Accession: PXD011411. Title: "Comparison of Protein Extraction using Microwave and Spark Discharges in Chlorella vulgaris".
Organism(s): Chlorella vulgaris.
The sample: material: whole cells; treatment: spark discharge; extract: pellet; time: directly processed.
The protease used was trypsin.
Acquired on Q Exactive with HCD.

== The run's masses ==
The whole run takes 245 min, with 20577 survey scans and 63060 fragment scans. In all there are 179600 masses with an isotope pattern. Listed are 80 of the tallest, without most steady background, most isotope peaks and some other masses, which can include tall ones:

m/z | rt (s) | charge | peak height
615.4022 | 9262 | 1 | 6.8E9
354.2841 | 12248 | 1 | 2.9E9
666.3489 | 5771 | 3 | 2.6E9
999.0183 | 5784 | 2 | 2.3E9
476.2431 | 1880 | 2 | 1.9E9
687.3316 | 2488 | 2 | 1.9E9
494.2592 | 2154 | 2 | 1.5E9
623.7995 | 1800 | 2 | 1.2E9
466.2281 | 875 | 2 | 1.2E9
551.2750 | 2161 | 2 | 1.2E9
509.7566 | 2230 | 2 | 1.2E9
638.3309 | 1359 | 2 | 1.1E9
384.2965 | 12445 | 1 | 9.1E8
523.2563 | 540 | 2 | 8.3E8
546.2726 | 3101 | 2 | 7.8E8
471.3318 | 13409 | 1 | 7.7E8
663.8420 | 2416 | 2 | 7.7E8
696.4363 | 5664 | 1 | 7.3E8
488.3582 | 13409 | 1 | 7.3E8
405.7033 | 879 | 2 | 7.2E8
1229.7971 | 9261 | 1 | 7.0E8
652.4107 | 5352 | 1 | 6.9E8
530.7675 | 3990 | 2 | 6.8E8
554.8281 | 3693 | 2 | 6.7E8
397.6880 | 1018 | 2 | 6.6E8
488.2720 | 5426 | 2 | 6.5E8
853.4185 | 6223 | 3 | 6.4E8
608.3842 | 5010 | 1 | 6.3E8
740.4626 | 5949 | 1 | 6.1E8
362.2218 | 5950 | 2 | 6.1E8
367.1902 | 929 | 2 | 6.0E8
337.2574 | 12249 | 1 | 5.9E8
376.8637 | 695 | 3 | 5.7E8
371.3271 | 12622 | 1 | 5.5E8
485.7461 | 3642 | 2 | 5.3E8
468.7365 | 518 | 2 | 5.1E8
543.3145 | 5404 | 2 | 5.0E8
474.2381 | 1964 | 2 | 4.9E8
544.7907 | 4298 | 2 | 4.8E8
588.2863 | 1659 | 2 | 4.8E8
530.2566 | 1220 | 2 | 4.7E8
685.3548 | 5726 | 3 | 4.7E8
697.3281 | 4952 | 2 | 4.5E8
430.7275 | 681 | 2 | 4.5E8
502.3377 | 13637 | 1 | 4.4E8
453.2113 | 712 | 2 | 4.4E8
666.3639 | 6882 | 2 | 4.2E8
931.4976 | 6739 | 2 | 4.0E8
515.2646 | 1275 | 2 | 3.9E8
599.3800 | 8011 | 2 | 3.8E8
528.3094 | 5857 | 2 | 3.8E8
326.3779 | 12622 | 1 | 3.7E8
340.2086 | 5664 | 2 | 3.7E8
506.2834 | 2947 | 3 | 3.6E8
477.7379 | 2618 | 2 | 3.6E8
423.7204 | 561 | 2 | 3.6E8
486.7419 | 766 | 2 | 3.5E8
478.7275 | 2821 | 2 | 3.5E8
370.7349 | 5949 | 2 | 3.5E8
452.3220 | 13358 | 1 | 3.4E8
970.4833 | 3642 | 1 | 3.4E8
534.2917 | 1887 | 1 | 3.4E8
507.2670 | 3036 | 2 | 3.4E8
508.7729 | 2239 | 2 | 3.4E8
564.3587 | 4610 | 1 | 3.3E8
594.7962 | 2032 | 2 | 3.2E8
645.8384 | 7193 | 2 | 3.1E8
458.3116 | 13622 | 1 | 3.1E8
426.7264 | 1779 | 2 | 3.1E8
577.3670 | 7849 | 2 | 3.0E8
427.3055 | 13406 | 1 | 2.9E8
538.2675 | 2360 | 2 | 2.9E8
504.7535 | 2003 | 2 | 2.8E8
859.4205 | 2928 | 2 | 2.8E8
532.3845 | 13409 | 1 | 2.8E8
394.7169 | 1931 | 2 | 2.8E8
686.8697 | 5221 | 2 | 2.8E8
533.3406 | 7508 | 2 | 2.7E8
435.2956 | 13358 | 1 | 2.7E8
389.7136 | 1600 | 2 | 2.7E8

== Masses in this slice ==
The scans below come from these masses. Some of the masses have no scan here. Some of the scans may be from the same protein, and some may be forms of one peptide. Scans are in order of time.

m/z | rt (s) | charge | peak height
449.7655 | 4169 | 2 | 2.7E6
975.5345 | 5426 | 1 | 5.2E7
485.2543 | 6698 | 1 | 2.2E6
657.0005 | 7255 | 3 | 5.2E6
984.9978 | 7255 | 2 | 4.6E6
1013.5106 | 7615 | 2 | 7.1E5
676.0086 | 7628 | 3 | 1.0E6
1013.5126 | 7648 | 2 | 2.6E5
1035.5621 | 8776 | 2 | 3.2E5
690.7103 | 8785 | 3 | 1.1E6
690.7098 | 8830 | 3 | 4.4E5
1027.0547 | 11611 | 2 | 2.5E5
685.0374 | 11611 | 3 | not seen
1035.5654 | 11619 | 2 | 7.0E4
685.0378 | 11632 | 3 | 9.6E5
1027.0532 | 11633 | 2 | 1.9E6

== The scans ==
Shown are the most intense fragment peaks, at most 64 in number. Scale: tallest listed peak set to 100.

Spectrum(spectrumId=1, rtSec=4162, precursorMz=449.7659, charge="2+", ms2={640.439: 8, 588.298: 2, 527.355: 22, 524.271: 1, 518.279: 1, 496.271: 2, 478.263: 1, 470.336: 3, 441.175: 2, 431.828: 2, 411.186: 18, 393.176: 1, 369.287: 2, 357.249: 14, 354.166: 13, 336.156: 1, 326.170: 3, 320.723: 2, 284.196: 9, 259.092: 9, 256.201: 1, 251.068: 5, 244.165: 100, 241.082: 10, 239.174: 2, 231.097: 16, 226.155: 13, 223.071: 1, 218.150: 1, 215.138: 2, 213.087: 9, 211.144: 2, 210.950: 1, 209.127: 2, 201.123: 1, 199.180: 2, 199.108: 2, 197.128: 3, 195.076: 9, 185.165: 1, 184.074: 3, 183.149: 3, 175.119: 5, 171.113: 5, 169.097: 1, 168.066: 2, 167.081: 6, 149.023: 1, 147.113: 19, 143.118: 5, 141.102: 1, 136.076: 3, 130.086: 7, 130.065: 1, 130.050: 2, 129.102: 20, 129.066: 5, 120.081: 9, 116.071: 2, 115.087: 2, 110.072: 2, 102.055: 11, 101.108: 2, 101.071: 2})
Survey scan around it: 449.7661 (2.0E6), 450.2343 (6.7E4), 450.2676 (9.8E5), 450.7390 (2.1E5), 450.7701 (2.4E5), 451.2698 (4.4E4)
Peaks accounted for:
y1	147.11
y2	244.17
y3	357.25
y4	470.34
y5	527.36
y6	640.44
y6²⁺	320.72
b2	259.09
y1-H2O	129.10
y1-NH3	130.09
y2-H2O	226.16
b2-H2O	241.08
b3-H2O	354.17
b4-H2O	411.19
b5-H2O	524.27
a1	102.06
a2	231.10
internal LG-CO	143.12
internal LG	171.11
internal IP-CO	183.15
internal IP	211.14
internal LGL	284.20
Imm-K	101.11
Proposed sequence: EELGLIPK
Confidence: 99%
Could also be: -

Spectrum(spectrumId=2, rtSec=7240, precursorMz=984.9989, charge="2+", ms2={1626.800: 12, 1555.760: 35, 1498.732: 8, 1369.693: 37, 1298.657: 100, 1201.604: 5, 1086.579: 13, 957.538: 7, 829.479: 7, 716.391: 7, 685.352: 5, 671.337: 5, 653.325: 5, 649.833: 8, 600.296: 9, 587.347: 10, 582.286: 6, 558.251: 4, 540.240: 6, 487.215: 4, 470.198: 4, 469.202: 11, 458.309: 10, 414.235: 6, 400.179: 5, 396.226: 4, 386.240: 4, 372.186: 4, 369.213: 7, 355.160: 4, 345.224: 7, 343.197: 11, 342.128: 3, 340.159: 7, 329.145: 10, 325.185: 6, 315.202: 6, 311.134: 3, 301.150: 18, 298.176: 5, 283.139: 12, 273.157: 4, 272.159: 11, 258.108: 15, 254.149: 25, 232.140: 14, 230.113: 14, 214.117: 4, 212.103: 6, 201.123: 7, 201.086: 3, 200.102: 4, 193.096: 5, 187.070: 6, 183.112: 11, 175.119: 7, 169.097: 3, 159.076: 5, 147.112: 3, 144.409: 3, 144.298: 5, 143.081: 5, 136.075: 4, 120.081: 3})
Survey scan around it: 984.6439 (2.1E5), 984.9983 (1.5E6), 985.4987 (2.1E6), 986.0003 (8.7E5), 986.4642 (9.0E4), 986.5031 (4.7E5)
Peaks accounted for:
y1	175.12
y2	232.14
y3	345.22
y4	458.31
y5	587.35
y6	716.39
y7	829.48
y8	957.54
y9	1086.58
y10	1201.60
y11	1298.66
y11²⁺	649.83
y12	1369.69
y12²⁺	685.35
y13	1498.73
y14	1555.76
y15	1626.80
b2	201.12
b3	272.16
b4	343.20
b5	414.24
b7	600.30
b8	671.34
b2-H2O	183.11
b3-H2O	254.15
b4-H2O	325.19
b5-H2O	396.23
b7-H2O	582.29
b8-H2O	653.33
a4	315.20
a5	386.24
internal AA	143.08
internal SA	159.08
internal AP	169.10
internal GE	187.07
internal AAG	200.10
internal EA	201.09
internal SAA-H2O	212.10
internal AAA	214.12
internal SAA	230.11
internal EQ	258.11
internal SAAA	301.15
internal AAGE	329.15
internal PDE	342.13
internal GEAP	355.16
Proposed sequence: LSAAAGEAPDEQLEELLGR
Confidence: 99%
Could also be: -

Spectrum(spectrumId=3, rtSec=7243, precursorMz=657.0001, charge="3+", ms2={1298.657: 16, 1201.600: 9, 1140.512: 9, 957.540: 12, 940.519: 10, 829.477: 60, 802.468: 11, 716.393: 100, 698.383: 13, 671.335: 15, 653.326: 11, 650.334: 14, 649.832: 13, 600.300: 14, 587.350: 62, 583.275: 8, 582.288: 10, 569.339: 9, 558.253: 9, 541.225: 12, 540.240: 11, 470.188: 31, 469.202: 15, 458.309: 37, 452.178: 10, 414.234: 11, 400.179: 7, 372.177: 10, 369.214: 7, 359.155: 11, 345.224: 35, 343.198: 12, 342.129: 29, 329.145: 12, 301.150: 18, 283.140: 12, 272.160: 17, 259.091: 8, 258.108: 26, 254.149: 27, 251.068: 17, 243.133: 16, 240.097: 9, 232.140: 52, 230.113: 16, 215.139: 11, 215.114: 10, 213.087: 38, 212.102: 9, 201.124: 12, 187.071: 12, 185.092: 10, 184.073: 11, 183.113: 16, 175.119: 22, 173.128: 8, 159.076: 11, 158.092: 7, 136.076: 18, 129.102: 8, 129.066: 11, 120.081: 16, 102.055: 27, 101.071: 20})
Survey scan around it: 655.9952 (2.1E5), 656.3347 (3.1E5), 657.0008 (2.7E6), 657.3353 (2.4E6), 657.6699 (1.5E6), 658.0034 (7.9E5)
Same neutral mass as scan 2, in a different charge state and at about the same time. Shared peaks include that scan's y4, y5, y6, y7, y8, y10, y11 and y11²⁺.
Peaks accounted for:
y1	175.12
y2	232.14
y3	345.22
y4	458.31
y5	587.35
y6	716.39
y7	829.48
y8	957.54
y10	1201.60
y11	1298.66
y11²⁺	649.83
b2	201.12
b3	272.16
b4	343.20
b5	414.23
b7	600.30
b8	671.34
b12	1140.51
y1-NH3	158.09
y2-NH3	215.11
y5-H2O	569.34
y6-H2O	698.38
b2-H2O	183.11
b3-H2O	254.15
b7-H2O	582.29
b8-H2O	653.33
a2	173.13
internal AG	129.07
internal SA	159.08
internal PD-CO	185.09
internal GE	187.07
internal SAA-H2O	212.10
internal PD	213.09
internal LE-CO	215.14
internal SAA	230.11
internal EQ-H2O	240.10
internal LE	243.13
internal EQ	258.11
internal EE	259.09
internal SAAA	301.15
internal AAGE	329.15
internal PDE	342.13
internal LEE	372.18
internal PDEQ	470.19
internal PDEQL	583.28
Imm-Q	101.07
Imm-E	102.06
y11²⁺ isotope	650.33
Proposed sequence: LSAAAGEAPDEQLEELLGR
Confidence: 99%
Could also be: -

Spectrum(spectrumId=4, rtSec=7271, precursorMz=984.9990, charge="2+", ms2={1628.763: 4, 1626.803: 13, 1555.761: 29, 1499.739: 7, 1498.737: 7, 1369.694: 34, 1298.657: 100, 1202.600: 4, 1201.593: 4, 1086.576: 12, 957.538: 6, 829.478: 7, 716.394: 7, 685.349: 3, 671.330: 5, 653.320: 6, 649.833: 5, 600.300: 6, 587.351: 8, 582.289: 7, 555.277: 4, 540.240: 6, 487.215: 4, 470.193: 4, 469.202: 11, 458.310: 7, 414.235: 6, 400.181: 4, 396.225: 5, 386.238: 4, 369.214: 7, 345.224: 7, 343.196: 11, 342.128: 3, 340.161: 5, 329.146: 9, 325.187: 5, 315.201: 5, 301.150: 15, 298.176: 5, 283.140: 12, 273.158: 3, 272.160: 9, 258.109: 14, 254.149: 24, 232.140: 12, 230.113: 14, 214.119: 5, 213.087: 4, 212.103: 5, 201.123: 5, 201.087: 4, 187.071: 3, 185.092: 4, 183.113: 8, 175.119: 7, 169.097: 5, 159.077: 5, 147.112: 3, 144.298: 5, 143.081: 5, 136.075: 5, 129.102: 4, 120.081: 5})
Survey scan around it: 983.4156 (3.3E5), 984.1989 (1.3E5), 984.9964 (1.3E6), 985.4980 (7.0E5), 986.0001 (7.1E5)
Same precursor as scan 2. Recurring here: scan 2's y9, y11, y11²⁺, y12, y12²⁺, y13, y14 and y15.
Peaks accounted for:
y1	175.12
y2	232.14
y3	345.22
y4	458.31
y5	587.35
y6	716.39
y7	829.48
y8	957.54
y9	1086.58
y11	1298.66
y11²⁺	649.83
y12	1369.69
y12²⁺	685.35
y13	1498.74
y14	1555.76
y15	1626.80
b2	201.12
b3	272.16
b4	343.20
b5	414.24
b7	600.30
b8	671.33
b2-H2O	183.11
b3-H2O	254.15
b4-H2O	325.19
b5-H2O	396.23
b7-H2O	582.29
b8-H2O	653.32
a4	315.20
a5	386.24
internal AA	143.08
internal SA	159.08
internal AP	169.10
internal PD-CO	185.09
internal GE	187.07
internal EA	201.09
internal SAA-H2O	212.10
internal PD	213.09
internal AAA	214.12
internal SAA	230.11
internal EQ	258.11
internal SAAA	301.15
internal AAGE	329.15
internal PDE	342.13
y13 isotope	1499.74
Proposed sequence: LSAAAGEAPDEQLEELLGR
Confidence: 99%
Could also be: -

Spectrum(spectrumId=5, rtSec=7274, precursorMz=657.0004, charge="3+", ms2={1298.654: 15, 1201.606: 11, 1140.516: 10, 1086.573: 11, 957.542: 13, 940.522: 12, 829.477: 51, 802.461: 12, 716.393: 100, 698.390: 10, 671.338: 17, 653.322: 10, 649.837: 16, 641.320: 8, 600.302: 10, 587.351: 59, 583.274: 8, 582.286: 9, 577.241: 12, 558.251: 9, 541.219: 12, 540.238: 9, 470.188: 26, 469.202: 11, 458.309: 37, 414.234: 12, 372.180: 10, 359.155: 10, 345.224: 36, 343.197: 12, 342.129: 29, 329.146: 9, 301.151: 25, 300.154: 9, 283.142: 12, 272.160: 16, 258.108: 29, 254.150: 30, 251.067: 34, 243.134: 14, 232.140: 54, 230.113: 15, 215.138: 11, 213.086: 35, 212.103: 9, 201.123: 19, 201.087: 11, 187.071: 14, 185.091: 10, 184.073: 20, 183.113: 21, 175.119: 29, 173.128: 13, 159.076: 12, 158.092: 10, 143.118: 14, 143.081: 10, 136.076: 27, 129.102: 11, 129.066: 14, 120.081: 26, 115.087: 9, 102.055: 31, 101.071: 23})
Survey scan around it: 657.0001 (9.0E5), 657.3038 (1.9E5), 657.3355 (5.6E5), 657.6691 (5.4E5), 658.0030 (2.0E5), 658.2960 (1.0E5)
The same precursor as scan 3. Shared peaks include that scan's y4, y5, y6, y7, y8, y10, y11 and y11²⁺.
Peaks accounted for:
y1	175.12
y2	232.14
y3	345.22
y4	458.31
y5	587.35
y6	716.39
y7	829.48
y8	957.54
y9	1086.57
y10	1201.61
y11	1298.65
y11²⁺	649.84
b2	201.12
b3	272.16
b4	343.20
b5	414.23
b7	600.30
b8	671.34
b12	1140.52
y1-NH3	158.09
y11-NH3²⁺	641.32
b2-H2O	183.11
b3-H2O	254.15
b7-H2O	582.29
b8-H2O	653.32
a2	173.13
internal AA-CO	115.09
internal AG	129.07
internal AA	143.08
internal SA	159.08
internal PD-CO	185.09
internal GE	187.07
internal EA	201.09
internal SAA-H2O	212.10
internal PD	213.09
internal LE-CO	215.14
internal SAA	230.11
internal LE	243.13
internal EQ	258.11
internal SAAA	301.15
internal AAGE	329.15
internal PDE	342.13
internal PDEQ	470.19
internal PDEQL	583.27
Imm-Q	101.07
Imm-E	102.06
Proposed sequence: LSAAAGEAPDEQLEELLGR
Confidence: 99%
Could also be: -

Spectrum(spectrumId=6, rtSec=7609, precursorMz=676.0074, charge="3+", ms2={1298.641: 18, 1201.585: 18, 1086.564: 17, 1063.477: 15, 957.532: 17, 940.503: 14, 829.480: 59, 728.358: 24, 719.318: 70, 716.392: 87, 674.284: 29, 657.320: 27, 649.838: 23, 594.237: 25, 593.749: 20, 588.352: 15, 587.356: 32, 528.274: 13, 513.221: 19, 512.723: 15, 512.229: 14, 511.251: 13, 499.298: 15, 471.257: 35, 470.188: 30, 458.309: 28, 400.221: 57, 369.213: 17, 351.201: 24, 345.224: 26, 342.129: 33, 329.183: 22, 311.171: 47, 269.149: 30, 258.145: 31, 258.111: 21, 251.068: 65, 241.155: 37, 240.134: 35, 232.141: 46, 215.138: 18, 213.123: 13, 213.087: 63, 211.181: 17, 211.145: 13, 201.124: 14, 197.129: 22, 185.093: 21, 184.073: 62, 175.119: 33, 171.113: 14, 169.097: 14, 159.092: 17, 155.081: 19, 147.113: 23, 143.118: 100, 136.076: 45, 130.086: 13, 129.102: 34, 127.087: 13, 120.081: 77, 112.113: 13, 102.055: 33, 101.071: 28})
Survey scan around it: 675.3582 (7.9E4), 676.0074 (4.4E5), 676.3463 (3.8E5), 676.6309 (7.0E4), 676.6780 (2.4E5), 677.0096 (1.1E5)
Relative to scan 4, this peptide measures about 57.02 Da heavier. Recurring here: scan 4's y4, y5, y6, y7, y8, y9, y11 and y11²⁺. Moved by the same mass: scan 4's b2 to 258.15, b3 to 329.18, b4 to 400.22, b5 to 471.26, b7 to 657.32.
Peaks accounted for:
y1	175.12
y2	232.14
y3	345.22
y4	458.31
y5	587.36
y6	716.39
y7	829.48
y8	957.53
y9	1086.56
y11	1298.64
y11²⁺	649.84
b1	171.11
b2	258.15
b3	329.18
b4	400.22
b5	471.26
b6	528.27
b7	657.32
b8	728.36
y8-NH3	940.50
b2-H2O	240.13
b3-H2O	311.17
a1	143.12
internal AP	169.10
internal PD-CO	185.09
internal PD	213.09
internal PDE	342.13
internal PDEQ	470.19
Imm-Q	101.07
Imm-E	102.06
Proposed sequence: (cam)-LSAAAGEAPDEQLEELLGR
Confidence: 90%
Could also be: -

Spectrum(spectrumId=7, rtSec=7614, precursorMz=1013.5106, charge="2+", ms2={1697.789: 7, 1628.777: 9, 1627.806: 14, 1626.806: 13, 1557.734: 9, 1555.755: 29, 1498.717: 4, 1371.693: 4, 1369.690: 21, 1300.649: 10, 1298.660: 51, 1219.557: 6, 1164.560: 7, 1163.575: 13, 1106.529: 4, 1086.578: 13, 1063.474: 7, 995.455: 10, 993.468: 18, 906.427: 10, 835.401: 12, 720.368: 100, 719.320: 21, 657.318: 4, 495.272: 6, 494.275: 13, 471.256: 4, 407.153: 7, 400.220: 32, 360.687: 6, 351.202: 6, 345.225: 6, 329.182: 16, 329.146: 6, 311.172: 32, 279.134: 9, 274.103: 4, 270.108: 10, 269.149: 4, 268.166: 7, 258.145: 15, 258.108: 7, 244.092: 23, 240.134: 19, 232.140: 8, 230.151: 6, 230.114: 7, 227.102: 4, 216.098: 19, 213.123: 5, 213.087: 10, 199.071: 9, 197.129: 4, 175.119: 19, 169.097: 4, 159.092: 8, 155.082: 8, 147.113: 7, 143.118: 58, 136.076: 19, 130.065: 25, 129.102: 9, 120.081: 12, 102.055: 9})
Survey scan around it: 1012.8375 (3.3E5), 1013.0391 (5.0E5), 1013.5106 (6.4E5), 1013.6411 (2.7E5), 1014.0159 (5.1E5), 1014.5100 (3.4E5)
The same neutral mass as scan 6, in a different charge state and at about the same time. The peaks in common include scan 6's b4, b5, b7, y1, y2, y3, y9 and y11.
Peaks accounted for:
y1	175.12
y2	232.14
y3	345.23
y9	1086.58
y11	1298.66
y12	1369.69
y14	1555.76
y15	1626.81
b2	258.15
b3	329.18
b4	400.22
b5	471.26
b7	657.32
b2-H2O	240.13
b3-H2O	311.17
a1	143.12
a2	230.15
internal SAA	230.11
internal AGE	258.11
internal AAGE	329.15
Imm-E	102.06
y15 isotope	1627.81
Proposed sequence: (cam)-LSAAAGEAPDEQLEELLGR
Confidence: 70%
Could also be: -

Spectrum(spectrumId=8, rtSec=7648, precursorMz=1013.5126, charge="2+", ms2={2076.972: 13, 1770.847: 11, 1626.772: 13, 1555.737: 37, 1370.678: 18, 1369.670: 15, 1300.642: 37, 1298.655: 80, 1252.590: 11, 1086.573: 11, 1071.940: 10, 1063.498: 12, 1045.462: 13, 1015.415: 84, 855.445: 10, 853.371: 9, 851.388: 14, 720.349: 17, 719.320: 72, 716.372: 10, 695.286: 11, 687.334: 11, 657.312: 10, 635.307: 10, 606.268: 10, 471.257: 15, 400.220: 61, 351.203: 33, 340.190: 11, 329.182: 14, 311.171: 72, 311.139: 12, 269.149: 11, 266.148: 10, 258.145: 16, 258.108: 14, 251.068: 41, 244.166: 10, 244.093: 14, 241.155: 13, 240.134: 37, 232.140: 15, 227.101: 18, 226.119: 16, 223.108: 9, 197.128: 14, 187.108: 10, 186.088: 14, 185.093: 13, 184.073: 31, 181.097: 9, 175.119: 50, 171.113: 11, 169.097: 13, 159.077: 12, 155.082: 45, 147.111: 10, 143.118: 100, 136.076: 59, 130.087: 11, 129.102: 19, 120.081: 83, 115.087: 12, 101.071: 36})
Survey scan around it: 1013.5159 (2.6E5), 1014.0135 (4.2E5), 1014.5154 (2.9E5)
The same neutral mass as scan 6, at another charge. Recurring here: scan 6's b3, b4, b5, b7, y1, y2, y9 and y11.
Peaks accounted for:
y1	175.12
y2	232.14
y9	1086.57
y11	1298.66
y12	1369.67
y14	1555.74
y15	1626.77
b1	171.11
b2	258.15
b3	329.18
b4	400.22
b5	471.26
b7	657.31
b2-H2O	240.13
b3-H2O	311.17
a1	143.12
internal AGE	258.11
Imm-Q	101.07
y12 isotope	1370.68
Proposed sequence: (cam)-LSAAAGEAPDEQLEELLGR
Confidence: 90%
Could also be: -

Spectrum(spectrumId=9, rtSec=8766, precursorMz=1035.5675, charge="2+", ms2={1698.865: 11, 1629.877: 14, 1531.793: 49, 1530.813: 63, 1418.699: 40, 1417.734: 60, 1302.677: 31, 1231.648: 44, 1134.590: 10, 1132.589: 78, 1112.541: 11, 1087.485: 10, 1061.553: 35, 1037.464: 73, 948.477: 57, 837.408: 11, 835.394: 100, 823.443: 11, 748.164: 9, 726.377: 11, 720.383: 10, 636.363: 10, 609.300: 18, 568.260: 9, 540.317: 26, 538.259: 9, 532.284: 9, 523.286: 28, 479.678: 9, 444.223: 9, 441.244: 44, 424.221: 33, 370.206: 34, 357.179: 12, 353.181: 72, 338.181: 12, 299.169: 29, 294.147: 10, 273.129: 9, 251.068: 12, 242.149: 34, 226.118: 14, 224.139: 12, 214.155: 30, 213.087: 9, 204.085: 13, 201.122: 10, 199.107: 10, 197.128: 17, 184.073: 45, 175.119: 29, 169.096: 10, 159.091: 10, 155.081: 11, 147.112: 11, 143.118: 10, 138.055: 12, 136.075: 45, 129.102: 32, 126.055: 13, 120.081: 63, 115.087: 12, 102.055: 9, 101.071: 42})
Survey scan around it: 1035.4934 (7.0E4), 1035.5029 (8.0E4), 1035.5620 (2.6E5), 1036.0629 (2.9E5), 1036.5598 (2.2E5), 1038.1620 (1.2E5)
Peaks accounted for:
y1	175.12
y2	338.18
y4	538.26
y5	609.30
y7	835.39
y8	948.48
y9	1061.55
y10	1132.59
y11	1231.65
y13	1417.73
y14	1530.81
y15	1629.88
b2	242.15
b3	370.21
b4	441.24
b5	540.32
b2-H2O	224.14
b3-NH3	353.18
b4-NH3	424.22
b5-NH3	523.29
b6-NH3	636.36
a1	101.07
a2	214.16
internal QAV	299.17
internal DAVA	357.18
Imm-E	102.06
Imm-Y	136.08
Proposed sequence: QLQAVLDAVAIIPEAAEYR
Confidence: 99%
Could also be: -

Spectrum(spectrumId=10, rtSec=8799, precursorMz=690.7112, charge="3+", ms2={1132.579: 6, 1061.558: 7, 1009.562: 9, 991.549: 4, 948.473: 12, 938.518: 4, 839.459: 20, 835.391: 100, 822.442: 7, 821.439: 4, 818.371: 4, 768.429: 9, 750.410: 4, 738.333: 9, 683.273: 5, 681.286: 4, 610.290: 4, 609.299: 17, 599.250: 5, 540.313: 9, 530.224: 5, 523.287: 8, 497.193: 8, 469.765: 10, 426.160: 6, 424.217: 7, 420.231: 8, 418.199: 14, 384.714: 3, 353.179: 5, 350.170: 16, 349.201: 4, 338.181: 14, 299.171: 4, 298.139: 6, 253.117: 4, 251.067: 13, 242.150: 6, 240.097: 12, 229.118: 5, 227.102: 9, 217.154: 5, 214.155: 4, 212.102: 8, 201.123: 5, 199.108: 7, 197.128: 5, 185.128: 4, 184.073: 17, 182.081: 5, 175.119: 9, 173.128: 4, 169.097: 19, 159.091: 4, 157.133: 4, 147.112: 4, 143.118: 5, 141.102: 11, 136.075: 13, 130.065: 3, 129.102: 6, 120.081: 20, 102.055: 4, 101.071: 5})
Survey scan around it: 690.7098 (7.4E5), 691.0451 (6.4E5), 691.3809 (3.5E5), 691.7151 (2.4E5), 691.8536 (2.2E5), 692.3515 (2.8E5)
The same neutral mass as scan 9, in a different charge state. The peaks in common include scan 9's b5, y1, y2, y5, y7, y8, y9 and y10.
Peaks accounted for:
y1	175.12
y2	338.18
y5	609.30
y6	738.33
y7	835.39
y7²⁺	418.20
y8	948.47
y9	1061.56
y10	1132.58
b2	242.15
b5	540.31
b7	768.43
b8	839.46
b9	938.52
b10	1009.56
y7-NH3	818.37
b3-NH3	353.18
b4-NH3	424.22
b5-NH3	523.29
b7-H2O	750.41
b8-H2O	821.44
b8-NH3	822.44
b10-H2O	991.55
a1	101.07
a2	214.16
internal AI-CO	157.13
internal AI	185.13
internal PE-CO	199.11
internal LD-CO	201.12
internal PE	227.10
internal LD	229.12
internal PEA	298.14
internal QAV	299.17
Imm-E	102.06
Imm-Y	136.08
Proposed sequence: QLQAVLDAVAIIPEAAEYR
Confidence: 99%
Could also be: -

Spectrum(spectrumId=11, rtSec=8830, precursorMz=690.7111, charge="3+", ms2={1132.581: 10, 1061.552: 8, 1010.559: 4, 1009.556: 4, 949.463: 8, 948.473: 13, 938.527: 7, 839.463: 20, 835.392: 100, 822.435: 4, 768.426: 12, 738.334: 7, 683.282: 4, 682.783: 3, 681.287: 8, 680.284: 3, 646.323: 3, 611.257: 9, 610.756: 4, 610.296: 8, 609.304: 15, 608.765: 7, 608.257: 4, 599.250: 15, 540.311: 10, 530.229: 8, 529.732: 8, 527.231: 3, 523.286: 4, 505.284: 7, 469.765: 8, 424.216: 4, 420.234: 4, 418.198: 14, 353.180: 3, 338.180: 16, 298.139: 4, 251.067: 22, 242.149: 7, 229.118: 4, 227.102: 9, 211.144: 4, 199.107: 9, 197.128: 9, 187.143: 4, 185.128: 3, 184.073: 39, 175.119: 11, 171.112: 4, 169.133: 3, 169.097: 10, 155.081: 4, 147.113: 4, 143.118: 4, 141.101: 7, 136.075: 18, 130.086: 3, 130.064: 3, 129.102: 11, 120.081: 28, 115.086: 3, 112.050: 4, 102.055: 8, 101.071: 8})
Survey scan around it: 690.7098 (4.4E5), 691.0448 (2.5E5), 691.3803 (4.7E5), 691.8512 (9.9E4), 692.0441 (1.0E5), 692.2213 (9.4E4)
Same precursor as scan 10. Recurring here: scan 10's y2, y5, y6, y7, y7²⁺, y8, y9 and y10.
Peaks accounted for:
y1	175.12
y2	338.18
y5	609.30
y6	738.33
y7	835.39
y7²⁺	418.20
y8	948.47
y9	1061.55
y10	1132.58
b2	242.15
b5	540.31
b7	768.43
b8	839.46
b9	938.53
b10	1009.56
b3-NH3	353.18
b4-NH3	424.22
b5-NH3	523.29
b8-NH3	822.44
a1	101.07
internal AV-CO	143.12
internal AV	171.11
internal AI	185.13
internal PE-CO	199.11
internal IP	211.14
internal PE	227.10
internal LD	229.12
internal PEA	298.14
Imm-E	102.06
Imm-Y	136.08
b10 isotope	1010.56
Proposed sequence: QLQAVLDAVAIIPEAAEYR
Confidence: 99%
Could also be: -

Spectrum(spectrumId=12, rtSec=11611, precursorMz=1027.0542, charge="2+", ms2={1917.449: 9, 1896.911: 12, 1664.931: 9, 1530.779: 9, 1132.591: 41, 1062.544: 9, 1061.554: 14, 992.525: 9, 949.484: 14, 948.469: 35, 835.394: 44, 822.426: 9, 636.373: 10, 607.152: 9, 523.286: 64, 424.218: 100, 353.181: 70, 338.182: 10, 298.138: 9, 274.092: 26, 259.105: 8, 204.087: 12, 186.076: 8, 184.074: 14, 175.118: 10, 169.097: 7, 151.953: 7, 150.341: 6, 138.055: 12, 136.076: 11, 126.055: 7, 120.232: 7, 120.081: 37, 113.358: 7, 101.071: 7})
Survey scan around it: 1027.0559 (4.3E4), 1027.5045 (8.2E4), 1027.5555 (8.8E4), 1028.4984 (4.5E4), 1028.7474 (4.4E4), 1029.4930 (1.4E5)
Compared with scan 11, the neutral mass is about 17.02 Da lighter. The peaks in common include that scan's y1, y2, y7, y8, y9 and y10. Moved by the same mass: that scan's b5 to 523.29, b8 to 822.43, b10 to 992.53.
Peaks accounted for:
y1	175.12
y2	338.18
y7	835.39
y8	948.47
y9	1061.55
y10	1132.59
b3	353.18
b4	424.22
b5	523.29
b6	636.37
b8	822.43
b10	992.53
internal PEA	298.14
Imm-Q	101.07
Imm-Y	136.08
Proposed sequence: (pyro)-QLQAVLDAVAIIPEAAEYR
Confidence: 99%
Could also be: -

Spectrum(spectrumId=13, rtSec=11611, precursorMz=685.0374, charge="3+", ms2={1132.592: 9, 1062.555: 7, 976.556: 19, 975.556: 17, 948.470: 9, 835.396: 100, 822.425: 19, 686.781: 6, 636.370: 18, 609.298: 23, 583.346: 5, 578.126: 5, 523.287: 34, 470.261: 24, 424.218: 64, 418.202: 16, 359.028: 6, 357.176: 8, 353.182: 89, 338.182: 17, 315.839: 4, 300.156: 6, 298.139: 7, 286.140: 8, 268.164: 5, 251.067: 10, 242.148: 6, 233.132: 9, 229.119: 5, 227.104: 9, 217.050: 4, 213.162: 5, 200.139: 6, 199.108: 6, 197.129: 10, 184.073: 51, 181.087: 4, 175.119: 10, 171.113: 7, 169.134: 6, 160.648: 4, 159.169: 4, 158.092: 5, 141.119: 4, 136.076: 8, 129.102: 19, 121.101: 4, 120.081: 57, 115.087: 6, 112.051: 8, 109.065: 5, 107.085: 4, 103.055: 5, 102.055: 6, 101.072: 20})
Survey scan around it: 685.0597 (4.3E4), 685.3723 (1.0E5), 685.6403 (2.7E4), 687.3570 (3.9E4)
The same neutral mass as scan 12, in a different charge state and at about the same time. The peaks in common include that scan's b5, b6, b8, y1, y2, y7, y8 and y10.
Peaks accounted for:
y1	175.12
y2	338.18
y5	609.30
y7	835.40
y7²⁺	418.20
y8	948.47
y10	1132.59
b3	353.18
b4	424.22
b5	523.29
b6	636.37
b8	822.43
y1-NH3	158.09
a2	197.13
internal AV	171.11
internal PE-CO	199.11
internal PE	227.10
internal LD	229.12
internal LQ	242.15
internal DAV	286.14
internal PEA	298.14
internal LDA	300.16
internal DAVA	357.18
Imm-Q	101.07
Imm-E	102.06
Imm-Y	136.08
Proposed sequence: (pyro)-QLQAVLDAVAIIPEAAEYR
Confidence: 99%
Could also be: -

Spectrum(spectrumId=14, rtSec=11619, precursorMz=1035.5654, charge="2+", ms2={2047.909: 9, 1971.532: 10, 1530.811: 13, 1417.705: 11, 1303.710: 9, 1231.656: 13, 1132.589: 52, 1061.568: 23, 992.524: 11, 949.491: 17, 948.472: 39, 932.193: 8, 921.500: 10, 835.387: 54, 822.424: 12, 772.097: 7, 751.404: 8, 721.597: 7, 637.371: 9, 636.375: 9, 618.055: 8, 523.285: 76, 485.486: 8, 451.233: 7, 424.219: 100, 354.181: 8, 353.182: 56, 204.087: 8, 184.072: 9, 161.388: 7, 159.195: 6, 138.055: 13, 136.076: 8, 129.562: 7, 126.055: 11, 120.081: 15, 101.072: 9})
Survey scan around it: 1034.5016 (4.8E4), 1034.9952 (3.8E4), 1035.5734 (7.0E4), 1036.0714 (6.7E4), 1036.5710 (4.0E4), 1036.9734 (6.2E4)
Same precursor as scan 9, but 48 min later. The peaks in common include that scan's y7, y8, y10, y11, y13 and y14.
Peaks accounted for:
y7	835.39
y8	948.47
y10	1132.59
y11	1231.66
y13	1417.71
y14	1530.81
b3-NH3	353.18
b4-NH3	424.22
b5-NH3	523.29
b6-NH3	636.38
b8-NH3	822.42
b9-NH3	921.50
b10-NH3	992.52
a1	101.07
Imm-Y	136.08
Proposed sequence: QLQAVLDAVAIIPEAAEYR
Confidence: 90%
Could also be: -

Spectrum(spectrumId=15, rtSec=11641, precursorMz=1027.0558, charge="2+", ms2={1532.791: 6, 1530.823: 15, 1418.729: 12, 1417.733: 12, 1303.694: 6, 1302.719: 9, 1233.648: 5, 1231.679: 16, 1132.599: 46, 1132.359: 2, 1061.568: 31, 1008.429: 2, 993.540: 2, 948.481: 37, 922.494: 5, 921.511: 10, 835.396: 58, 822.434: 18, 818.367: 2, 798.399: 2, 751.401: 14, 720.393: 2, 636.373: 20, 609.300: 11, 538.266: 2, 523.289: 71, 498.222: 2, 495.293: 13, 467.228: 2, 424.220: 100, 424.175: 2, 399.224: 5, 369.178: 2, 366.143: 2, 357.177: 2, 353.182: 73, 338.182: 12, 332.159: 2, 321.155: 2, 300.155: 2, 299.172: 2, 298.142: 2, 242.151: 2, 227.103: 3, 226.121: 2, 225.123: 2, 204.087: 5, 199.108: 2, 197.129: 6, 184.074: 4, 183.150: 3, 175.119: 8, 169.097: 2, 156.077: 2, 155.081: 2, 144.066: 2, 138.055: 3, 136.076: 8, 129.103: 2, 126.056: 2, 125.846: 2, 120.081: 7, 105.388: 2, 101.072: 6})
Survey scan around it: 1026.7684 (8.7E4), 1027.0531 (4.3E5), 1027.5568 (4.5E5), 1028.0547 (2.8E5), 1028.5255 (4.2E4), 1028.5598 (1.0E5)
The same precursor as scan 12. Shared peaks include scan 12's b6, b8, y1, y2, y7, y8, y9 and y10.
Peaks accounted for:
y1	175.12
y2	338.18
y3	467.23
y4	538.27
y5	609.30
y7	835.40
y8	948.48
y9	1061.57
y10	1132.60
y11	1231.68
y12	1302.72
y13	1417.73
y14	1530.82
b2	225.12
b3	353.18
b4	424.22
b5	523.29
b6	636.37
b7	751.40
b8	822.43
b9	921.51
y2-NH3	321.16
y7-NH3	818.37
a2	197.13
a5	495.29
internal PE-CO	199.11
internal PE	227.10
internal LQ	242.15
internal PEA	298.14
internal QAV	299.17
internal LDA	300.16
internal DAVA	357.18
internal PEAA	369.18
internal AVLD	399.22
internal PEAAE	498.22
Imm-Q	101.07
Imm-Y	136.08
y13 isotope	1418.73
Proposed sequence: (pyro)-QLQAVLDAVAIIPEAAEYR
Confidence: 99%
Could also be: -

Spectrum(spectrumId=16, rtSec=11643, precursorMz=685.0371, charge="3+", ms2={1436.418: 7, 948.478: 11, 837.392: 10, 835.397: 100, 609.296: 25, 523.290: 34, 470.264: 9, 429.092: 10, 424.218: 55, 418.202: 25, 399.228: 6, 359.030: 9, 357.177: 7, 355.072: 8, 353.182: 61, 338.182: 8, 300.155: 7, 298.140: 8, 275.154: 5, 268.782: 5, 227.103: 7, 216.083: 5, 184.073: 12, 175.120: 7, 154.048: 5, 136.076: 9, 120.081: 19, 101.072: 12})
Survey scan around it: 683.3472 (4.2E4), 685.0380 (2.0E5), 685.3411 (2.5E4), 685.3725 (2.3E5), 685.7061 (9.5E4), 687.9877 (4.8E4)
The same precursor as scan 13. Recurring here: that scan's b4, b5, y1, y2, y5, y7, y7²⁺ and y8.
Peaks accounted for:
y1	175.12
y2	338.18
y5	609.30
y7	835.40
y7²⁺	418.20
y8	948.48
b3	353.18
b4	424.22
b5	523.29
internal PE	227.10
internal PEA	298.14
internal LDA	300.16
internal DAVA	357.18
Imm-Q	101.07
Imm-Y	136.08
Proposed sequence: (pyro)-QLQAVLDAVAIIPEAAEYR
Confidence: 90%
Could also be: -

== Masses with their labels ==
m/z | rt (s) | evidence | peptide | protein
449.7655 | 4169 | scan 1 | EELGLIPK | Uncharacterized protein (A0A9D4YTR0)
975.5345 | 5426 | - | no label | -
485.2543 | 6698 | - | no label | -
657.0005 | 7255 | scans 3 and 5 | LSAAAGEAPDEQLEELLGR | Uncharacterized protein (A0A9D4YTR0)
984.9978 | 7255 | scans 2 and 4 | LSAAAGEAPDEQLEELLGR | Uncharacterized protein (A0A9D4YTR0)
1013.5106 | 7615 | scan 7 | (cam)-LSAAAGEAPDEQLEELLGR (uncertain) | Uncharacterized protein (A0A9D4YTR0), if the peptide is right
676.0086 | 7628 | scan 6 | (cam)-LSAAAGEAPDEQLEELLGR | Uncharacterized protein (A0A9D4YTR0)
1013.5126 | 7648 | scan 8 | (cam)-LSAAAGEAPDEQLEELLGR | Uncharacterized protein (A0A9D4YTR0)
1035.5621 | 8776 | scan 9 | QLQAVLDAVAIIPEAAEYR | Uncharacterized protein (A0A9D4YTR0)
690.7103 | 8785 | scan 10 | QLQAVLDAVAIIPEAAEYR | Uncharacterized protein (A0A9D4YTR0)
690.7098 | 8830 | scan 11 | QLQAVLDAVAIIPEAAEYR | Uncharacterized protein (A0A9D4YTR0)
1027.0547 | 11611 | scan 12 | (pyro)-QLQAVLDAVAIIPEAAEYR | Uncharacterized protein (A0A9D4YTR0)
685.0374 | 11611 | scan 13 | (pyro)-QLQAVLDAVAIIPEAAEYR | Uncharacterized protein (A0A9D4YTR0)
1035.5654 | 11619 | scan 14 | QLQAVLDAVAIIPEAAEYR | Uncharacterized protein (A0A9D4YTR0)
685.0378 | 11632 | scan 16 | (pyro)-QLQAVLDAVAIIPEAAEYR | Uncharacterized protein (A0A9D4YTR0)
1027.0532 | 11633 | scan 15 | (pyro)-QLQAVLDAVAIIPEAAEYR | Uncharacterized protein (A0A9D4YTR0)

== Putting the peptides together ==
- Scans 1, 2, 3, 4, 5, 6, 8, 9, 10, 11, 12, 13, 14, 15 and 16: 3 peptides of Uncharacterized protein (D9Q98_009013, A0A9D4YTR0). These scans cover residues 57-75, 86-104 and 115-122 of its 161 residues. Scan 7 may belong here too.